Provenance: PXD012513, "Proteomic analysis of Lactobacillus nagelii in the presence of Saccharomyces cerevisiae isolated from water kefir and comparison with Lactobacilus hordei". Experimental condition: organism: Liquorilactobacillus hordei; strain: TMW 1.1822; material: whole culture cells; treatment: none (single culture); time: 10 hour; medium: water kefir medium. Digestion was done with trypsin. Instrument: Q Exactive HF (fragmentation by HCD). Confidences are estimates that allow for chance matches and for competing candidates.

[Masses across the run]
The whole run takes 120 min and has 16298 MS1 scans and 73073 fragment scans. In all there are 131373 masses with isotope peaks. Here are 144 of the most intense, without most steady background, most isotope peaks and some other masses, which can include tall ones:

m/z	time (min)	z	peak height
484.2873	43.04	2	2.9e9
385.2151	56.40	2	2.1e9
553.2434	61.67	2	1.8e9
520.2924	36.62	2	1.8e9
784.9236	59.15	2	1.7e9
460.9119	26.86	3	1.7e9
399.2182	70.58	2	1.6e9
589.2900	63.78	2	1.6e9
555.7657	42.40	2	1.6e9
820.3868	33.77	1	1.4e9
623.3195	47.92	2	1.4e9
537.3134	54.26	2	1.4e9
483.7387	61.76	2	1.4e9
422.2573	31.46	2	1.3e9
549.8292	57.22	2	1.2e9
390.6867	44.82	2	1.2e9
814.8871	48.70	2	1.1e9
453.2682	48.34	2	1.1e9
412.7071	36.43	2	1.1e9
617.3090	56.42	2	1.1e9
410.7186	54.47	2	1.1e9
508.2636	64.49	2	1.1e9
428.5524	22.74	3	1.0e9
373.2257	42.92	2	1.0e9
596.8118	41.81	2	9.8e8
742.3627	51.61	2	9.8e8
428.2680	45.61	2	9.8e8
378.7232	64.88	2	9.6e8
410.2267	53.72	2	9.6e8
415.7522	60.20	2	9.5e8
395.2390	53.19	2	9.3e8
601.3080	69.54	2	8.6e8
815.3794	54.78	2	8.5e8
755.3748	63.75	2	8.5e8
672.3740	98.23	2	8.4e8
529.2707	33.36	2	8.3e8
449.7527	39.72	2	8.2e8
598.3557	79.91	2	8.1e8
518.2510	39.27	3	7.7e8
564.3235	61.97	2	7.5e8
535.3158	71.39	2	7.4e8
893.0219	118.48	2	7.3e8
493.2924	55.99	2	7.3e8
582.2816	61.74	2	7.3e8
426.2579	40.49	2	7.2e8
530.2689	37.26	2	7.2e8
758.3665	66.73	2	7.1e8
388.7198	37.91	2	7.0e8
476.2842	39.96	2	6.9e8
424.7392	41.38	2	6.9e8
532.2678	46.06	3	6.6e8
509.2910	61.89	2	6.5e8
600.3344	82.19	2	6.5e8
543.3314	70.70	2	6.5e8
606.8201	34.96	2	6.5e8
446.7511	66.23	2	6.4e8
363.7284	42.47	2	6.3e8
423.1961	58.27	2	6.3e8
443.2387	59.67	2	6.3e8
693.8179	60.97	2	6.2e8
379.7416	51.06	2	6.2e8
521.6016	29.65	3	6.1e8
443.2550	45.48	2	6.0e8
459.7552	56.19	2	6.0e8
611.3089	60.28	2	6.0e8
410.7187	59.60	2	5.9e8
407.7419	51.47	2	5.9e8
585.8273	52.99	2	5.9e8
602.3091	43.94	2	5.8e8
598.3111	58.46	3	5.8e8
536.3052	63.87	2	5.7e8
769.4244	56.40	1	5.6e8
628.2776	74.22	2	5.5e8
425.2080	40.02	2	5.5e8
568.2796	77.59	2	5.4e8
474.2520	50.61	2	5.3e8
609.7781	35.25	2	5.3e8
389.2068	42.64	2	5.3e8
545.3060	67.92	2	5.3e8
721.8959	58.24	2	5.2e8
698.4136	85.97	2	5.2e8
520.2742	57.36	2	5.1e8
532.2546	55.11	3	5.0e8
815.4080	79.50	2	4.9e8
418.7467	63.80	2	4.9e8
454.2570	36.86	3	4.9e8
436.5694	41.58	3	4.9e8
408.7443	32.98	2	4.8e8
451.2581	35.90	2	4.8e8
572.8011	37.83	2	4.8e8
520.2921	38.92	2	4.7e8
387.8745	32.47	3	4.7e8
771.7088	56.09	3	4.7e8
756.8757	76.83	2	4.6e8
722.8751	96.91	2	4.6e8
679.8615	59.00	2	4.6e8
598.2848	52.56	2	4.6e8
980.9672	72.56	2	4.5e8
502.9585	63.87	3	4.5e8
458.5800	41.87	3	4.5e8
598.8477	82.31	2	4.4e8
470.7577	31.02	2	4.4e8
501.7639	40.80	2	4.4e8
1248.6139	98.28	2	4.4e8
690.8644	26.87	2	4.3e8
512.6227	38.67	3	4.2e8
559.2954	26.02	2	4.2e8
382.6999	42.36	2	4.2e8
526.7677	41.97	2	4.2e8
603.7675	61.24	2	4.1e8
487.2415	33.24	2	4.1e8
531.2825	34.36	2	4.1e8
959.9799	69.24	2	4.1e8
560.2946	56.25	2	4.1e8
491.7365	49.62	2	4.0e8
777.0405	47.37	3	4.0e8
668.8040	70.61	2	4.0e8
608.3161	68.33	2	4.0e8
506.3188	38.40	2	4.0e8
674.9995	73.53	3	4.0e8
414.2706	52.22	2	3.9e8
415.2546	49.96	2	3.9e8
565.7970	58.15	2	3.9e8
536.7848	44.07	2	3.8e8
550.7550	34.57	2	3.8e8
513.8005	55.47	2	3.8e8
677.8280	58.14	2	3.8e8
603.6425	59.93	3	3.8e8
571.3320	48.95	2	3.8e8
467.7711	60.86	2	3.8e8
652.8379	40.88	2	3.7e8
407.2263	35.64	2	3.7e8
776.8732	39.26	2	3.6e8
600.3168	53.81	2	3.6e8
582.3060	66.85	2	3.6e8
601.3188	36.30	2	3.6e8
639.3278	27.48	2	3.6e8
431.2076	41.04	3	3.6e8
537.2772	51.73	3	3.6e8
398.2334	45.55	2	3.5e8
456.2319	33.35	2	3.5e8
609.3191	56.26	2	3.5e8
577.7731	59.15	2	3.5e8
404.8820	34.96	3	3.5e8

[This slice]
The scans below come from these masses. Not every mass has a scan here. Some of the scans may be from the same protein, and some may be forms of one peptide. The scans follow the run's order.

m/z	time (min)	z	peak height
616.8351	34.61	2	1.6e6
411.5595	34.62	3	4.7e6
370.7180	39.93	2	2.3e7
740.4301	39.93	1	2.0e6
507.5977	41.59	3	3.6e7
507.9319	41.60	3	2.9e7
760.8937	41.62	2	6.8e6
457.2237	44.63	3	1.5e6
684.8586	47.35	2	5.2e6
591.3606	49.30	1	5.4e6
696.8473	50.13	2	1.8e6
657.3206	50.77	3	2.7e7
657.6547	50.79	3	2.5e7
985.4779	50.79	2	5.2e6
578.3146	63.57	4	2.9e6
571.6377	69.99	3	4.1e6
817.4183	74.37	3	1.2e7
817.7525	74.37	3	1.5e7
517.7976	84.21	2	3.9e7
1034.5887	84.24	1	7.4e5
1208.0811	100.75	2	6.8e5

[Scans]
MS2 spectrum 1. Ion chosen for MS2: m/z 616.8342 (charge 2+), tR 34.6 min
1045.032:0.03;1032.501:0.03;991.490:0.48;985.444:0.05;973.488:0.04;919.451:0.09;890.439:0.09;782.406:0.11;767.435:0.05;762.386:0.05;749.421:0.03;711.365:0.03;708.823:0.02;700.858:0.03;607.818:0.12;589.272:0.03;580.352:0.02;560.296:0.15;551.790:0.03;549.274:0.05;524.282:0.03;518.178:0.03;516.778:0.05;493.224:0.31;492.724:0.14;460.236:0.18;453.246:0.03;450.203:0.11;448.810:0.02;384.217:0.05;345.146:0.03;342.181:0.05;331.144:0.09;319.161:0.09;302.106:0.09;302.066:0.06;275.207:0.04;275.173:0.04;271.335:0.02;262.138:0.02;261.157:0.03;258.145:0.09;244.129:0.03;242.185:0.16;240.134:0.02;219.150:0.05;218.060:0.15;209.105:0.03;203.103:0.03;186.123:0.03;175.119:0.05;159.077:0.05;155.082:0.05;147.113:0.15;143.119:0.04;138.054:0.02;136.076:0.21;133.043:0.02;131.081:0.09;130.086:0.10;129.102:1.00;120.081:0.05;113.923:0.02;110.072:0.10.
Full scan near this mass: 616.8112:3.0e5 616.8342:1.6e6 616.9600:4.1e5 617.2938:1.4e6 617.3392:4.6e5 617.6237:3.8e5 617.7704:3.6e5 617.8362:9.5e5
Assignments: y1 at 147.113 | y2 at 262.138 | y3 at 319.161 | y4 at 450.203 | y5 at 549.274 | y7 at 762.386 | y8 at 890.439 | y9 at 991.490 | y10++ at 560.296 | b2 at 242.185 | y1-H2O at 129.102 | y1-NH3 at 130.086 | y2-H2O at 244.129 | y9-H2O at 973.488 | y10-NH3++ at 551.790 | internal QNV at 342.181
Suggested sequence: IKTQNVVMGDK - 0.99
Protein: protein-N(pi)-phosphohistidine--sucrose phosphotransferase (BSQ49_00775, A0A3Q8CWW0, Liquorilactobacillus hordei)

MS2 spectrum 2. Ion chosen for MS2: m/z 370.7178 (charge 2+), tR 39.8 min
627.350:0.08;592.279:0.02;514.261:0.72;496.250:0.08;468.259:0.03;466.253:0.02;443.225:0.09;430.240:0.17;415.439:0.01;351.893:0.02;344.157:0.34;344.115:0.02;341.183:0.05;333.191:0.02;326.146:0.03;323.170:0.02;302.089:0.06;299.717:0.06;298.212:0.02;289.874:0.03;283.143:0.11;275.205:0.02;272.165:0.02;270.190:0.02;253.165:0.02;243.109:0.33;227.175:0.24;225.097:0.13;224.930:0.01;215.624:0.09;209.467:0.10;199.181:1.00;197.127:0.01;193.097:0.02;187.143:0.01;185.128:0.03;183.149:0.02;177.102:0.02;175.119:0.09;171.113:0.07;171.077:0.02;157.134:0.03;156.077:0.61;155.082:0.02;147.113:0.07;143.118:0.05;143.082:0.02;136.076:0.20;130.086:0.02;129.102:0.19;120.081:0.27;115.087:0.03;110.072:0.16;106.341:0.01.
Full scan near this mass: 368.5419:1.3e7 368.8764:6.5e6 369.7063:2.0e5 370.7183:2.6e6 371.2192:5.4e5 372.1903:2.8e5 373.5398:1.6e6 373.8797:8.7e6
Assignments: y1 at 156.077 | y2 at 243.109 | y3 at 344.157 | y4 at 443.225 | y5 at 514.261 | y6 at 627.350 | b2 at 227.175 | b3 at 298.212 | y2-H2O at 225.097 | y3-H2O at 326.146 | y5-H2O at 496.250 | a2 at 199.181 | internal AV-CO at 143.118 | internal IA-CO at 157.134 | internal AV at 171.113 | internal IA at 185.128 | imm(H) at 110.072
Suggested sequence: LIAVTSH - 0.99
Protein: protein-N(pi)-phosphohistidine--sucrose phosphotransferase (BSQ49_00775, A0A3Q8CWW0, Liquorilactobacillus hordei)

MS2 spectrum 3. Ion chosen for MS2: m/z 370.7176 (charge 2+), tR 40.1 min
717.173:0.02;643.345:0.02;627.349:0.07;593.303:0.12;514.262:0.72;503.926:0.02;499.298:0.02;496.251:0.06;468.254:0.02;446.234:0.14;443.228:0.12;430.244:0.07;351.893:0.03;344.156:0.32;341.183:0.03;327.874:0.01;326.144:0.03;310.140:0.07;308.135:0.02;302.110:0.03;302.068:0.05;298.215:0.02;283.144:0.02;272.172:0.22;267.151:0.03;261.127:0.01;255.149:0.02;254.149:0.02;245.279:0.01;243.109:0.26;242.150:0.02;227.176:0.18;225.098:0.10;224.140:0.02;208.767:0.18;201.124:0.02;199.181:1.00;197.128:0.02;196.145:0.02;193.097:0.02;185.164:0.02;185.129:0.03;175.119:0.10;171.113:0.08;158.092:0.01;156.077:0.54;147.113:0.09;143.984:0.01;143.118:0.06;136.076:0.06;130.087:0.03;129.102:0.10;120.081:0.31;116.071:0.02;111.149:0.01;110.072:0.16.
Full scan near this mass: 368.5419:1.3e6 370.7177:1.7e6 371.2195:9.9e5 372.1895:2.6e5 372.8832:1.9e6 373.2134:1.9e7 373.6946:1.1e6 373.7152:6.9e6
The same precursor as scan 2 and at about the same time. Recurring here: that scan's b2, b3, y1, y2, y3, y4, y5 and y6.
Assignments: y1 at 156.077 | y2 at 243.109 | y3 at 344.156 | y4 at 443.228 | y5 at 514.262 | y6 at 627.349 | b2 at 227.176 | b3 at 298.215 | y2-H2O at 225.098 | y3-H2O at 326.144 | y5-H2O at 496.251 | a2 at 199.181 | internal AV-CO at 143.118 | internal AV at 171.113 | internal IA at 185.129 | internal VT at 201.124 | imm(H) at 110.072
Suggested sequence: LIAVTSH - 0.99
Protein: protein-N(pi)-phosphohistidine--sucrose phosphotransferase (BSQ49_00775, A0A3Q8CWW0, Liquorilactobacillus hordei)

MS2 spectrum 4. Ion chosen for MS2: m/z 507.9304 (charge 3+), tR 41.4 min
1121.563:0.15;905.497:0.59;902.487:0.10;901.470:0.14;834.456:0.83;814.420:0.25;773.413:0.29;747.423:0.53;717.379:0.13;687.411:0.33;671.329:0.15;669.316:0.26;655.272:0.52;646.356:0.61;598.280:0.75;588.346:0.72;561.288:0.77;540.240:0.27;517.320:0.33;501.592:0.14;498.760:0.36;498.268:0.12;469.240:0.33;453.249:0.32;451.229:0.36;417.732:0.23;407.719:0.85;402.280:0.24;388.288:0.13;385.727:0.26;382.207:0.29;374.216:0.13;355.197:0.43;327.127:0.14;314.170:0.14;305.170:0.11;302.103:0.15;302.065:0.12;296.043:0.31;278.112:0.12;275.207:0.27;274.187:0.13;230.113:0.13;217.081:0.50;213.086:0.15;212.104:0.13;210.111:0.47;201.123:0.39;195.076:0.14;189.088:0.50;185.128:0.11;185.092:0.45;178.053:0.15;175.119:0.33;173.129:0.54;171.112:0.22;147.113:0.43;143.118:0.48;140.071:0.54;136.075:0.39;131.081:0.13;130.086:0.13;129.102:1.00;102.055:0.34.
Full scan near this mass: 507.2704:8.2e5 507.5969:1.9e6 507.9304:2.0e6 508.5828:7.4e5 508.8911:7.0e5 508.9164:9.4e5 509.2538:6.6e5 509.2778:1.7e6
Assignments: y1 at 147.113 | y2 at 275.207 | y3 at 388.288 | y6 at 747.423 | y6++ at 374.216 | y7 at 834.456 | y7++ at 417.732 | y8 at 905.497 | y8++ at 453.249 | y10 at 1121.563 | y10++ at 561.288 | b2 at 230.113 | y1-H2O at 129.102 | y1-NH3 at 130.086 | b2-H2O at 212.104 | b2-NH3 at 213.086 | b4-H2O at 382.207 | b5-H2O at 469.240 | b6-H2O at 598.280 | b7-H2O at 669.316 | p-H2O+++ at 501.592 | imm(E) at 102.055
Suggested sequence: QTGLSEASTEELKK at M+1 - 0.99
Protein: protein-N(pi)-phosphohistidine--sucrose phosphotransferase (BSQ49_00775, A0A3Q8CWW0, Liquorilactobacillus hordei)

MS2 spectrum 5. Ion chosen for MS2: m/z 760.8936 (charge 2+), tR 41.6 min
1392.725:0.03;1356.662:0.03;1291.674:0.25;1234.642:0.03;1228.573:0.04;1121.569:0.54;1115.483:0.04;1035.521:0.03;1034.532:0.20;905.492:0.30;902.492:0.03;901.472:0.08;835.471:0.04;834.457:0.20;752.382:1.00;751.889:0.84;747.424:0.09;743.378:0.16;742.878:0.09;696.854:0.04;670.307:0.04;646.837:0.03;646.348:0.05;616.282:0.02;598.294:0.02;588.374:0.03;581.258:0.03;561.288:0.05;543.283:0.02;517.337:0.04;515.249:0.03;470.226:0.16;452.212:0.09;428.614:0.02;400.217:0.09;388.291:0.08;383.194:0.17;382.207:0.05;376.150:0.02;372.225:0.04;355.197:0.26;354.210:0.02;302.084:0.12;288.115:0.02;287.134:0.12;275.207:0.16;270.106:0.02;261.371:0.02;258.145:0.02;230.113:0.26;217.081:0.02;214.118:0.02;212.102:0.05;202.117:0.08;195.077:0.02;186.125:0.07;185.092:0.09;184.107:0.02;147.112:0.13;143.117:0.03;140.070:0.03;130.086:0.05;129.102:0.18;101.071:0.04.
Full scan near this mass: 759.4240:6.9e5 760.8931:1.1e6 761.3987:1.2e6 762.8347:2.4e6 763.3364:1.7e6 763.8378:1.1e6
Assignments: y1 at 147.112 | y2 at 275.207 | y3 at 388.291 | y4 at 517.337 | y6 at 747.424 | y7 at 834.457 | y8 at 905.492 | y9 at 1034.532 | y10 at 1121.569 | y10++ at 561.288 | y11 at 1234.642 | y12 at 1291.674 | y12++ at 646.348 | y13 at 1392.725 | y13++ at 696.854 | b2 at 230.113 | b3 at 287.134 | b4 at 400.217 | y1-H2O at 129.102 | y1-NH3 at 130.086 | b2-H2O at 212.102 | b3-NH3 at 270.106 | b4-H2O at 382.207 | b4-NH3 at 383.194 | b5-NH3 at 470.226 | b7-NH3 at 670.307 | b11-H2O at 1115.483 | b12-H2O at 1228.573 | b13-H2O at 1356.662 | a1 at 101.071 | a2 at 202.117 | a4 at 372.225 | p-H2O++ at 751.889 | p-NH3++ at 752.382 | internal SE at 217.081 | internal GLS at 258.145
Suggested sequence: QTGLSEASTEELKK - 0.99
Protein: protein-N(pi)-phosphohistidine--sucrose phosphotransferase (BSQ49_00775, A0A3Q8CWW0, Liquorilactobacillus hordei)

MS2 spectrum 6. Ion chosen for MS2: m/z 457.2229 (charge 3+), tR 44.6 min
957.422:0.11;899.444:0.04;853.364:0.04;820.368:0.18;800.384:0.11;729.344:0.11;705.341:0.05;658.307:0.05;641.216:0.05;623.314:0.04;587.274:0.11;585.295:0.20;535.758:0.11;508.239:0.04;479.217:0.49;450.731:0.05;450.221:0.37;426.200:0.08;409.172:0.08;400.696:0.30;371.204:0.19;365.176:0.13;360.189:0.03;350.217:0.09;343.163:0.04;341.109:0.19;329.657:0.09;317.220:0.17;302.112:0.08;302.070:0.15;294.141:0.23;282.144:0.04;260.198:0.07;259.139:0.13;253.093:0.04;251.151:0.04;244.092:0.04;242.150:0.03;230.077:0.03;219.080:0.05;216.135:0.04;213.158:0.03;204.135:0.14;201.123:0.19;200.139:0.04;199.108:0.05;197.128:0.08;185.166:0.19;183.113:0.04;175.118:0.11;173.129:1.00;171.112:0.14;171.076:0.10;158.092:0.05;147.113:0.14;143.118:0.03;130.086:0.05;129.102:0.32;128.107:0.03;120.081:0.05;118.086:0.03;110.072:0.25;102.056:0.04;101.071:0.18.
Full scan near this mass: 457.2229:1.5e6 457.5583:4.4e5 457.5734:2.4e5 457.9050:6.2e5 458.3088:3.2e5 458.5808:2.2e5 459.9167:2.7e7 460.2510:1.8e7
Assignments: y1 at 175.118 | y5 at 587.274 | y5++ at 294.141 | y6 at 658.307 | y6++ at 329.657 | y7 at 729.344 | y7++ at 365.176 | y8 at 800.384 | y8++ at 400.696 | y9 at 899.444 | b2 at 244.092 | y1-NH3 at 158.092 | y2-NH3 at 259.139 | b3-NH3 at 341.109 | b6-H2O at 623.314 | a1 at 101.071 | internal VAA at 242.150 | internal DNI at 343.163 | imm(H) at 110.072
Suggested sequence: QDNIVAAAHCATR - 0.90
Protein: protein-N(pi)-phosphohistidine--sucrose phosphotransferase (BSQ49_00775, A0A3Q8CWW0, Liquorilactobacillus hordei)

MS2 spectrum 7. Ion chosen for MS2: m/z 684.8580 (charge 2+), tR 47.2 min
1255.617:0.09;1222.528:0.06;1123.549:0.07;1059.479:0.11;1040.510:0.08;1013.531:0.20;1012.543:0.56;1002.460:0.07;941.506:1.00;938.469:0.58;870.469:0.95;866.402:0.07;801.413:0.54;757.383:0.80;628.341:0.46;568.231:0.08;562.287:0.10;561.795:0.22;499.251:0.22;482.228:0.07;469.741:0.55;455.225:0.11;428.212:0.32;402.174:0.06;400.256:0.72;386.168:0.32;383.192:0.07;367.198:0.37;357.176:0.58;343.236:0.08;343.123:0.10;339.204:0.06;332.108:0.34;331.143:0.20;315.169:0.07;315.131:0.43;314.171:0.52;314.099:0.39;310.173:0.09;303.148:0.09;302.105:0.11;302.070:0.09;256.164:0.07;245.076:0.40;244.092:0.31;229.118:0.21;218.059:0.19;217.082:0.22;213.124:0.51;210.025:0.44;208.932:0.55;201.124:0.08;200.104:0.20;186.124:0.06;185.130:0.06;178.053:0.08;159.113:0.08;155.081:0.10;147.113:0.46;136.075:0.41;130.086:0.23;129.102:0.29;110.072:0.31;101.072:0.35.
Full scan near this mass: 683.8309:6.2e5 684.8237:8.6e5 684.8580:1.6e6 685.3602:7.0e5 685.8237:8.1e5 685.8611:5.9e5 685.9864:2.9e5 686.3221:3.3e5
Assignments: y1 at 147.113 | y4 at 400.256 | y6 at 628.341 | y7 at 757.383 | y8 at 870.469 | y9 at 941.506 | y10 at 1012.543 | y12 at 1255.617 | b2 at 229.118 | b3 at 357.176 | b4 at 428.212 | b5 at 499.251 | y1-H2O at 129.102 | y1-NH3 at 130.086 | y11-H2O++ at 561.795 | y11-NH3++ at 562.287 | b5-NH3 at 482.228 | a2 at 201.124 | internal PG at 155.081 | internal AL at 185.130 | internal QA at 200.104 | internal DQ at 244.092 | internal AAL at 256.164 | internal ALE at 314.171 | internal DQA at 315.131 | internal DQAA at 386.168 | imm(Q) at 101.072
Suggested sequence: IDQAALENNPGVK - 0.99
Protein: protein-N(pi)-phosphohistidine--sucrose phosphotransferase (BSQ49_00775, A0A3Q8CWW0, Liquorilactobacillus hordei)

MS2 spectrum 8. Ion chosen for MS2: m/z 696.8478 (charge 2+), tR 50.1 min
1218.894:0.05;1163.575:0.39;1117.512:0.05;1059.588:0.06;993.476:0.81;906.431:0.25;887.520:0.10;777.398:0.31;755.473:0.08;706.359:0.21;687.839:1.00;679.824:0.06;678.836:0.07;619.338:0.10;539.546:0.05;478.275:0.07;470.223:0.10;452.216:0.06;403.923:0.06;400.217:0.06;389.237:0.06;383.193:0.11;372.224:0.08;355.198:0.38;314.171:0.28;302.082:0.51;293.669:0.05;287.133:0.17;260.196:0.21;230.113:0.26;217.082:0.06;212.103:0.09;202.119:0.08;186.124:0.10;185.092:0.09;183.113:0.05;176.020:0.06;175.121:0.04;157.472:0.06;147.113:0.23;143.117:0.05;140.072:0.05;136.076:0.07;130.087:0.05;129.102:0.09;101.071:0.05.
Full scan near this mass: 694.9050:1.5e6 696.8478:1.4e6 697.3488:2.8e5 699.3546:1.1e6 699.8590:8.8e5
Relative to scan 5, the neutral mass is about 128.09 Da lighter. Recurring here: that scan's b2, b3, b4 and y1. Shifted by that mass: that scan's y3 to 260.196 (y2 here), y4 to 389.237 (y3 here), y6 to 619.338 (y5 here), y7 to 706.359 (y6 here), y8 to 777.398 (y7 here).
Assignments: y1 at 147.113 | y2 at 260.196 | y3 at 389.237 | y5 at 619.338 | y6 at 706.359 | y7 at 777.398 | y8 at 906.431 | y9 at 993.476 | y11 at 1163.575 | b2 at 230.113 | b3 at 287.133 | b4 at 400.217 | y1-H2O at 129.102 | y1-NH3 at 130.087 | b2-H2O at 212.103 | b4-NH3 at 383.193 | b5-NH3 at 470.223 | a1 at 101.071 | a2 at 202.119 | a4 at 372.224 | p-H2O++ at 687.839 | internal SE at 217.082
Suggested sequence: QTGLSEASTEELK - 0.99
Protein: protein-N(pi)-phosphohistidine--sucrose phosphotransferase (BSQ49_00775, A0A3Q8CWW0, Liquorilactobacillus hordei)

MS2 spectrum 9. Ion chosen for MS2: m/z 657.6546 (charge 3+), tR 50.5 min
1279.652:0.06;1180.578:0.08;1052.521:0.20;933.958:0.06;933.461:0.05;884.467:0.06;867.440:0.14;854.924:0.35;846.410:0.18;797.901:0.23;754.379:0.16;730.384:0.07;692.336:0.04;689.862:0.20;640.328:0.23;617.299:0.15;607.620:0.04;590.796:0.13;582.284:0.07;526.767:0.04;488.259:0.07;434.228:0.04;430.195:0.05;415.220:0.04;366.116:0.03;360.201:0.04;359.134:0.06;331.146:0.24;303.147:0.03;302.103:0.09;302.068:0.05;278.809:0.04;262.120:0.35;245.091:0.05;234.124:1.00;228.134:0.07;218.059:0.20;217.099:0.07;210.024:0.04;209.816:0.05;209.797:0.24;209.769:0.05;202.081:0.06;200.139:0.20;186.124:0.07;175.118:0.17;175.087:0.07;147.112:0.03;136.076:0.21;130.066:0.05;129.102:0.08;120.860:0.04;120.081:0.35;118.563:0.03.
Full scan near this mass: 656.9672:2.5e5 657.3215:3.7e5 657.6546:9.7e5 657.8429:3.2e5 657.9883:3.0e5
Assignments: y1 at 175.118 | y3 at 360.201 | y4 at 488.259 | y5 at 617.299 | y6 at 730.384 | y7 at 867.440 | y7++ at 434.228 | y9 at 1052.521 | y9++ at 526.767 | y10 at 1180.578 | y10++ at 590.796 | y11 at 1279.652 | y11++ at 640.328 | y12++ at 689.862 | y13++ at 754.379 | y14++ at 797.901 | y15++ at 854.924 | b2 at 262.120 | y10-NH3++ at 582.284 | y15-NH3++ at 846.410 | b2-NH3 at 245.091 | b3-NH3 at 359.134 | a2 at 234.124 | internal VQ-CO at 200.139 | internal NS at 202.081 | internal VQ at 228.134 | internal SEVV at 415.220 | internal NSEV at 430.195 | imm(F) at 120.081
Suggested sequence: NFNSEVVQGQHIEQGQR at M+1 - 0.99
Protein: protein-N(pi)-phosphohistidine--sucrose phosphotransferase (BSQ49_00775, A0A3Q8CWW0, Liquorilactobacillus hordei)

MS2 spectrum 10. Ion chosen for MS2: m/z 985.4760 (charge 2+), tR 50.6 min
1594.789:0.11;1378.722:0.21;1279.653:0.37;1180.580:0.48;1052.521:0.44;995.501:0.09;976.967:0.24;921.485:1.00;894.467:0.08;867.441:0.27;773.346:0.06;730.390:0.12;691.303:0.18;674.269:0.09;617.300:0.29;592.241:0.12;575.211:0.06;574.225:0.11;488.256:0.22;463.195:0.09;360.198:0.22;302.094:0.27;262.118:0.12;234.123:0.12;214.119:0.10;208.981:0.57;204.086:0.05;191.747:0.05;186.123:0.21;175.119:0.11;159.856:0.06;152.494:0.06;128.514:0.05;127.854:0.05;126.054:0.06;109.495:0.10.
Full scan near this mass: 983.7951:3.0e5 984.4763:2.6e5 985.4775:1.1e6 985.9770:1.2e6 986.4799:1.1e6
Assignments: y1 at 175.119 | y3 at 360.198 | y4 at 488.256 | y5 at 617.300 | y6 at 730.390 | y7 at 867.441 | y8 at 995.501 | y9 at 1052.521 | y10 at 1180.580 | y11 at 1279.653 | y12 at 1378.722 | y14 at 1594.789 | b2 at 262.118 | b4 at 463.195 | b5 at 592.241 | b6 at 691.303 | b5-H2O at 574.225 | b5-NH3 at 575.211 | b6-NH3 at 674.269 | b7-NH3 at 773.346 | a2 at 234.123 | p-NH3++ at 976.967
Suggested sequence: NFNSEVVQGQHIEQGQR - 0.99
Protein: protein-N(pi)-phosphohistidine--sucrose phosphotransferase (BSQ49_00775, A0A3Q8CWW0, Liquorilactobacillus hordei)

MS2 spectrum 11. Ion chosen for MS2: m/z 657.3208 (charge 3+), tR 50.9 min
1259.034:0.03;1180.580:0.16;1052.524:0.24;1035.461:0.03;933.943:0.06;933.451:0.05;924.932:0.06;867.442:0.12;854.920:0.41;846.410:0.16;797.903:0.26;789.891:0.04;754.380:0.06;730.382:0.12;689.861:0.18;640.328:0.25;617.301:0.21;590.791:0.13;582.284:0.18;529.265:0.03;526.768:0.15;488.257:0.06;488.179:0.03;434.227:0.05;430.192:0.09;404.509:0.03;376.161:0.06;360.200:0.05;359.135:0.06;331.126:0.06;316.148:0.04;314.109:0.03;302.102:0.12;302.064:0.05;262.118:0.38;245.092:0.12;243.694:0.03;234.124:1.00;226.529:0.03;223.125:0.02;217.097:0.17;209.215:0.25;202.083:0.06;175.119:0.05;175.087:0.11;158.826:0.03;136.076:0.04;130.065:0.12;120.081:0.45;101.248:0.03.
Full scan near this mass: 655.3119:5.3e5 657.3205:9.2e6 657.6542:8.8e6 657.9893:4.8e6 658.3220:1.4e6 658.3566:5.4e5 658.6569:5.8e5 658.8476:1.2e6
Same neutral mass as scan 10, in a different charge state and at about the same time. Shared peaks include that scan's y1, y3, y4, y5, y6, y7, y9 and y10.
Assignments: y1 at 175.119 | y3 at 360.200 | y4 at 488.257 | y5 at 617.301 | y6 at 730.382 | y7 at 867.442 | y7++ at 434.227 | y9 at 1052.524 | y9++ at 526.768 | y10 at 1180.580 | y10++ at 590.791 | y11++ at 640.328 | y12++ at 689.861 | y13++ at 754.380 | y14++ at 797.903 | y15++ at 854.920 | b2 at 262.118 | b3 at 376.161 | y10-NH3++ at 582.284 | y15-NH3++ at 846.410 | b2-NH3 at 245.092 | b3-NH3 at 359.135 | a2 at 234.124 | internal NS at 202.083 | internal SEV at 316.148 | internal NSE at 331.126 | internal NSEV at 430.192 | imm(F) at 120.081
Suggested sequence: NFNSEVVQGQHIEQGQR - 0.99
Protein: protein-N(pi)-phosphohistidine--sucrose phosphotransferase (BSQ49_00775, A0A3Q8CWW0, Liquorilactobacillus hordei)

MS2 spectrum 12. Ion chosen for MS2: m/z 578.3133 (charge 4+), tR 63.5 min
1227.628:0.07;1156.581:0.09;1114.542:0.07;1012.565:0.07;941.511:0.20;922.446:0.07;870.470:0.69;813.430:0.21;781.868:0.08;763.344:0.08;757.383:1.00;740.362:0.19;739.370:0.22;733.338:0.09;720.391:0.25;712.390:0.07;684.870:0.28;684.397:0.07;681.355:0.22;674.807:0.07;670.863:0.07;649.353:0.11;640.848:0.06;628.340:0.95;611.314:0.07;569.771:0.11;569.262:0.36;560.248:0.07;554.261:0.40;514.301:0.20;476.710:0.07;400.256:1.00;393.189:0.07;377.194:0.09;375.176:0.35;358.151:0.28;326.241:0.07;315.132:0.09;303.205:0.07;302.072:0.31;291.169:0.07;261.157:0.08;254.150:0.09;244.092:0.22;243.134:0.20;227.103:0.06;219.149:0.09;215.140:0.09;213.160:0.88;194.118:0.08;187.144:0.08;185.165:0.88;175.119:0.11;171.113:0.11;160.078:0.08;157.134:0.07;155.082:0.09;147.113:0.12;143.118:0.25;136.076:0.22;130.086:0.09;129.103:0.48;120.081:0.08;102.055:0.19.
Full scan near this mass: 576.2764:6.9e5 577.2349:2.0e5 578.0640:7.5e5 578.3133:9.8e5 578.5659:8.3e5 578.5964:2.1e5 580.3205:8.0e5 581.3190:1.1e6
Assignments: y1 at 147.113 | y3 at 303.205 | y4 at 400.256 | y5 at 514.301 | y6 at 628.340 | y7 at 757.383 | y8 at 870.470 | y9 at 941.511 | b2 at 213.160 | b3 at 326.241 | b6 at 684.397 | b7 at 813.430 | b11++ at 649.353 | b12++ at 684.870 | b13++ at 720.391 | y1-H2O at 129.103 | y1-NH3 at 130.086 | y6-NH3 at 611.314 | y7-H2O at 739.370 | y7-NH3 at 740.362 | a2 at 185.165 | internal PG at 155.082 | internal LE-CO at 215.140 | internal LE at 243.134 | internal DQ at 244.092 | internal PGV at 254.150 | internal DQA at 315.132 | imm(E) at 102.055
Suggested sequence: LVLKDDEKIDQAALENNPGVK at M+1 - 0.99
Protein: protein-N(pi)-phosphohistidine--sucrose phosphotransferase (BSQ49_00775, A0A3Q8CWW0, Liquorilactobacillus hordei)

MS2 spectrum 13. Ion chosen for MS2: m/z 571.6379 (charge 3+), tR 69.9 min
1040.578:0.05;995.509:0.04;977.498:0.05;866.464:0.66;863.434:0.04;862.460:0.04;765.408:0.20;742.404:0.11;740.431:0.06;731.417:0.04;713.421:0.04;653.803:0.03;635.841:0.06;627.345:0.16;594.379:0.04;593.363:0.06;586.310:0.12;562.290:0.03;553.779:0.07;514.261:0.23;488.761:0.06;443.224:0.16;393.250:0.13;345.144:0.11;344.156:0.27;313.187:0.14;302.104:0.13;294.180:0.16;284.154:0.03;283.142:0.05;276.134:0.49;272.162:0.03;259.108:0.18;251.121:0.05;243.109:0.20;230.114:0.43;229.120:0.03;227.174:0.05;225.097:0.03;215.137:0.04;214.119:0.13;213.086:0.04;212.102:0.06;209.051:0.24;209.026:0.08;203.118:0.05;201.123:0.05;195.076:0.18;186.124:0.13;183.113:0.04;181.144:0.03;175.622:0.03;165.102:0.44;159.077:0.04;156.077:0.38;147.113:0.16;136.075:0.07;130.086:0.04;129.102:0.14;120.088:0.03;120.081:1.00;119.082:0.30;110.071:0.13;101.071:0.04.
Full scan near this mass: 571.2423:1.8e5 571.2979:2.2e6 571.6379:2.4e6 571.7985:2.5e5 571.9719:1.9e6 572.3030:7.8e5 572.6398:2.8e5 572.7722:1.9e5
Relative to scan 2, the neutral mass is about 972.47 Da heavier. Shared peaks include that scan's y1, y2, y5 and y6.
Assignments: y1 at 156.077 | y2 at 243.109 | y5 at 514.261 | y6 at 627.345 | y7 at 740.431 | y10 at 1040.578 | y11++ at 586.310 | y14++ at 742.404 | b2 at 230.114 | b3 at 344.156 | b4 at 443.224 | b12++ at 635.841 | y2-H2O at 225.097 | b2-H2O at 212.102 | b2-NH3 at 213.086 | internal AVT at 272.162 | internal NVV at 313.187 | imm(Q) at 101.071 | imm(H) at 110.071
Suggested sequence: TQNVVMGDKLIAVTSH - 0.99
Protein: protein-N(pi)-phosphohistidine--sucrose phosphotransferase (BSQ49_00775, A0A3Q8CWW0, Liquorilactobacillus hordei)

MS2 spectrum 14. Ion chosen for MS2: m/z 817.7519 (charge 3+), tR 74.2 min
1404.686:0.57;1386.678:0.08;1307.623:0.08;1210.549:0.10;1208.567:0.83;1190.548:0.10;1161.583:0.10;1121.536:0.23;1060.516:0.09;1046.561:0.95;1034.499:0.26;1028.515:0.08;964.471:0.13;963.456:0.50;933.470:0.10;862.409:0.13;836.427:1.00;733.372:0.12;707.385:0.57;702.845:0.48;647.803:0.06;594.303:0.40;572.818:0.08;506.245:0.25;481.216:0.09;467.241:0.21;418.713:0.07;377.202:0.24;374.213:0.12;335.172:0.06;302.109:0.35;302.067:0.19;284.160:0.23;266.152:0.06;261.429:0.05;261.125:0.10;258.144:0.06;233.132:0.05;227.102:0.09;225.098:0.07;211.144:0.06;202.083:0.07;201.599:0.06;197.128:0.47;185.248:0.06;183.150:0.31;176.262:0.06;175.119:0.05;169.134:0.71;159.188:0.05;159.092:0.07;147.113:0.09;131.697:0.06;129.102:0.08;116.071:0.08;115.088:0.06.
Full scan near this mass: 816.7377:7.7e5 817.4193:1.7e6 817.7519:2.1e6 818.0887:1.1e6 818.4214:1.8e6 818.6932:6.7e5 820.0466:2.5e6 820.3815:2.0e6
Assignments: y1 at 147.113 | y3 at 377.202 | y4 at 506.245 | y6 at 733.372 | y7 at 862.409 | y8 at 963.456 | y9 at 1034.499 | y10 at 1121.536 | y11 at 1208.567 | y12 at 1307.623 | y13 at 1404.686 | y13++ at 702.845 | b2 at 225.098 | b4 at 481.216 | b5 at 594.303 | b6 at 707.385 | b7 at 836.427 | b7++ at 418.713 | b8 at 933.470 | b8++ at 467.241 | b9 at 1046.561 | y1-H2O at 129.102 | y2-H2O at 258.144 | y11-H2O at 1190.548 | y13-H2O at 1386.678 | b19-H2O++ at 1028.515 | internal PV-CO at 169.134 | internal PL-CO at 183.150 | internal PV at 197.128 | internal PL at 211.144 | internal EP at 227.102 | internal PVS-H2O at 266.152 | internal PVS at 284.160
Suggested sequence: SHQQLIEPLPVSSATEQVETEK at M+1 - 0.99
Protein: protein-N(pi)-phosphohistidine--sucrose phosphotransferase (BSQ49_00775, A0A3Q8CWW0, Liquorilactobacillus hordei)

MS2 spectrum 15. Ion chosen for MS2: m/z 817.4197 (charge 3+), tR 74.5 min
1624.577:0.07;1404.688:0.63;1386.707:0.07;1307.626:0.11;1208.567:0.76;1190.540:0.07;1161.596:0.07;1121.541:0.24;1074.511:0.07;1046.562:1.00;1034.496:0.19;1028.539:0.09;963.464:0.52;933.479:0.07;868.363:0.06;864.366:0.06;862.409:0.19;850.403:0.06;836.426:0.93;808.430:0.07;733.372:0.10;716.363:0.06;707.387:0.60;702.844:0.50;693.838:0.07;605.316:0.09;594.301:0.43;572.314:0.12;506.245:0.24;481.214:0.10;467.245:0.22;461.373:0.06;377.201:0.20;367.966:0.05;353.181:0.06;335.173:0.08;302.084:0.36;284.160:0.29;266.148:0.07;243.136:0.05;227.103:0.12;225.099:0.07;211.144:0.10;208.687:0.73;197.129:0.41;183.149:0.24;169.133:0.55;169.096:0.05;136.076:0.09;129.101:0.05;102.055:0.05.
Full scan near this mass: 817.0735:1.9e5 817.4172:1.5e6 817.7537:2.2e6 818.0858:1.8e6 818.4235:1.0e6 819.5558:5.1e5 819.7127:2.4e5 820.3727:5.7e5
Assignments: y3 at 377.201 | y4 at 506.245 | y5 at 605.316 | y6 at 733.372 | y7 at 862.409 | y8 at 963.464 | y9 at 1034.496 | y10 at 1121.541 | y11 at 1208.567 | y12 at 1307.626 | y13 at 1404.688 | y13++ at 702.844 | b2 at 225.099 | b4 at 481.214 | b5 at 594.301 | b6 at 707.387 | b7 at 836.426 | b8 at 933.479 | b8++ at 467.245 | b9 at 1046.562 | b10++ at 572.314 | y1-H2O at 129.101 | y11-H2O at 1190.540 | y13-H2O++ at 693.838 | b9-H2O at 1028.539 | a7 at 808.430 | internal PV-CO at 169.133 | internal PL-CO at 183.149 | internal PV at 197.129 | internal PL at 211.144 | internal EP at 227.103 | internal IE at 243.136 | internal PVS-H2O at 266.148 | internal PVS at 284.160 | imm(E) at 102.055
Suggested sequence: SHQQLIEPLPVSSATEQVETEK - 0.99
Protein: protein-N(pi)-phosphohistidine--sucrose phosphotransferase (BSQ49_00775, A0A3Q8CWW0, Liquorilactobacillus hordei)

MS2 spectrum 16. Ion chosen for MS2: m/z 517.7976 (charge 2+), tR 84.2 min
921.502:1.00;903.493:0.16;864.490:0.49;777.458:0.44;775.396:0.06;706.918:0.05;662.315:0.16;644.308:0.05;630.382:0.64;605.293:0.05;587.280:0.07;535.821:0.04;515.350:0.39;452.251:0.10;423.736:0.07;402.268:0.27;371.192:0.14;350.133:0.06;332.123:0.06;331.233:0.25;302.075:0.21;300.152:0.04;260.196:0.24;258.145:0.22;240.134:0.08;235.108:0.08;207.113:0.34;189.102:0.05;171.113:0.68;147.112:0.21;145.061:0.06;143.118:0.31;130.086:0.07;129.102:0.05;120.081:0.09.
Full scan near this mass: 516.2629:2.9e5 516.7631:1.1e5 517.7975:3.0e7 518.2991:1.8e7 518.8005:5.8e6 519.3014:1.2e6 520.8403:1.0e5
Assignments: y1 at 147.112 | y2 at 260.196 | y3 at 331.233 | y4 at 402.268 | y5 at 515.350 | y6 at 630.382 | y7 at 777.458 | y8 at 864.490 | y9 at 921.502 | b2 at 171.113 | b3 at 258.145 | b8 at 775.396 | y1-H2O at 129.102 | y1-NH3 at 130.086 | y8-H2O++ at 423.736 | y9-H2O at 903.493 | y9-H2O++ at 452.251 | b3-H2O at 240.134 | a2 at 143.118 | internal GS at 145.061 | internal SF-CO at 207.113 | internal SF at 235.108 | internal SFD-H2O at 332.123 | internal SFD at 350.133 | internal DIAA at 371.192 | imm(F) at 120.081
Suggested sequence: LGSFDIAAIK - 0.99
Protein: protein-N(pi)-phosphohistidine--sucrose phosphotransferase (BSQ49_00775, A0A3Q8CWW0, Liquorilactobacillus hordei)

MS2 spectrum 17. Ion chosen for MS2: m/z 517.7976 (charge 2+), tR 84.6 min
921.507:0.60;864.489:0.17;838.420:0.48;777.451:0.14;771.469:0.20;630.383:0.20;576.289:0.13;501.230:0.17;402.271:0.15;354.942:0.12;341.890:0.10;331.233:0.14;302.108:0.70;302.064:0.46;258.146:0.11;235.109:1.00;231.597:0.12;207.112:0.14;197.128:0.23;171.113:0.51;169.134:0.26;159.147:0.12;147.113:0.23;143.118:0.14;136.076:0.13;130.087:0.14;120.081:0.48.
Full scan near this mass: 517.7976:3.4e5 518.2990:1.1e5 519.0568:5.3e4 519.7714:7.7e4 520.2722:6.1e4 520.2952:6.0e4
The same precursor as scan 16 and at about the same time. Recurring here: scan 16's b3, y1, y3, y4, y6, y7, y8 and y9.
Assignments: y1 at 147.113 | y3 at 331.233 | y4 at 402.271 | y6 at 630.383 | y7 at 777.451 | y8 at 864.489 | y9 at 921.507 | b2 at 171.113 | b3 at 258.146 | y1-NH3 at 130.087 | a2 at 143.118 | internal SF-CO at 207.112 | internal SF at 235.109 | imm(F) at 120.081
Suggested sequence: LGSFDIAAIK - 0.99
Protein: protein-N(pi)-phosphohistidine--sucrose phosphotransferase (BSQ49_00775, A0A3Q8CWW0, Liquorilactobacillus hordei)

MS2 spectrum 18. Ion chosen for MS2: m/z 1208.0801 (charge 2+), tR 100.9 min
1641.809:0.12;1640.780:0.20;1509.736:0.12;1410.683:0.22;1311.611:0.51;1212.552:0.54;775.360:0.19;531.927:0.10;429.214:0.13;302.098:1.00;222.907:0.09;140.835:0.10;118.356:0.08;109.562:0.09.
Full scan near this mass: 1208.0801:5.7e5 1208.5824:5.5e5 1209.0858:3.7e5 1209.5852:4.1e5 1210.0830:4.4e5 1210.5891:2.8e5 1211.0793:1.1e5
Assignments: y11 at 1212.552 | y12 at 1311.611 | y13 at 1410.683 | y14 at 1509.736 | y15 at 1640.780 | b8 at 775.360 | internal PTVM at 429.214
Suggested sequence: AAGYDPTVMVVVTNTADYASVDR - 0.60 / something unlisted - 0.40
Protein: protein-N(pi)-phosphohistidine--sucrose phosphotransferase (BSQ49_00775, A0A3Q8CWW0, Liquorilactobacillus hordei), if the peptide is right

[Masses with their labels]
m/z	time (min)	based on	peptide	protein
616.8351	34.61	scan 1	IKTQNVVMGDK	protein-N(pi)-phosphohistidine--sucrose phosphotransferase (A0A3Q8CWW0)
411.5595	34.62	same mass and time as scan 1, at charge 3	IKTQNVVMGDK	protein-N(pi)-phosphohistidine--sucrose phosphotransferase (A0A3Q8CWW0)
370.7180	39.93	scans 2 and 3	LIAVTSH	protein-N(pi)-phosphohistidine--sucrose phosphotransferase (A0A3Q8CWW0)
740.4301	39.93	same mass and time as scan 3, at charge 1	LIAVTSH	protein-N(pi)-phosphohistidine--sucrose phosphotransferase (A0A3Q8CWW0)
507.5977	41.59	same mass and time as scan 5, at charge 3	QTGLSEASTEELKK	protein-N(pi)-phosphohistidine--sucrose phosphotransferase (A0A3Q8CWW0)
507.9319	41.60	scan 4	QTGLSEASTEELKK at M+1	protein-N(pi)-phosphohistidine--sucrose phosphotransferase (A0A3Q8CWW0)
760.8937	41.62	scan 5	QTGLSEASTEELKK	protein-N(pi)-phosphohistidine--sucrose phosphotransferase (A0A3Q8CWW0)
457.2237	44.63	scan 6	QDNIVAAAHCATR	protein-N(pi)-phosphohistidine--sucrose phosphotransferase (A0A3Q8CWW0)
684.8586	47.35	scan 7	IDQAALENNPGVK	protein-N(pi)-phosphohistidine--sucrose phosphotransferase (A0A3Q8CWW0)
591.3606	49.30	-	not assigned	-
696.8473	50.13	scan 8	QTGLSEASTEELK	protein-N(pi)-phosphohistidine--sucrose phosphotransferase (A0A3Q8CWW0)
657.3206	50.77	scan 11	NFNSEVVQGQHIEQGQR	protein-N(pi)-phosphohistidine--sucrose phosphotransferase (A0A3Q8CWW0)
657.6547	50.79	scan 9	NFNSEVVQGQHIEQGQR at M+1	protein-N(pi)-phosphohistidine--sucrose phosphotransferase (A0A3Q8CWW0)
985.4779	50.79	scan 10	NFNSEVVQGQHIEQGQR	protein-N(pi)-phosphohistidine--sucrose phosphotransferase (A0A3Q8CWW0)
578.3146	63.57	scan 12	LVLKDDEKIDQAALENNPGVK at M+1	protein-N(pi)-phosphohistidine--sucrose phosphotransferase (A0A3Q8CWW0)
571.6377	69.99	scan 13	TQNVVMGDKLIAVTSH	protein-N(pi)-phosphohistidine--sucrose phosphotransferase (A0A3Q8CWW0)
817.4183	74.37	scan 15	SHQQLIEPLPVSSATEQVETEK	protein-N(pi)-phosphohistidine--sucrose phosphotransferase (A0A3Q8CWW0)
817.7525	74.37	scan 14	SHQQLIEPLPVSSATEQVETEK at M+1	protein-N(pi)-phosphohistidine--sucrose phosphotransferase (A0A3Q8CWW0)
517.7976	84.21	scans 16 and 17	LGSFDIAAIK	protein-N(pi)-phosphohistidine--sucrose phosphotransferase (A0A3Q8CWW0)
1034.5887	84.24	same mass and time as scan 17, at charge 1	LGSFDIAAIK	protein-N(pi)-phosphohistidine--sucrose phosphotransferase (A0A3Q8CWW0)
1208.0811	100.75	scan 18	AAGYDPTVMVVVTNTADYASVDR (uncertain)	protein-N(pi)-phosphohistidine--sucrose phosphotransferase (A0A3Q8CWW0), if the peptide is right

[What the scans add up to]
- Scans 1, 2, 3, 4, 5, 6, 7, 8, 9, 10, 11, 12, 13, 14, 15, 16 and 17: 11 peptides of protein-N(pi)-phosphohistidine--sucrose phosphotransferase (BSQ49_00775, A0A3Q8CWW0, Liquorilactobacillus hordei). These scans cover residues 16-28, 31-51, 79-92, 468-489, 586-612 and 636-653 of its 653 residues. Scan 18 may belong here too.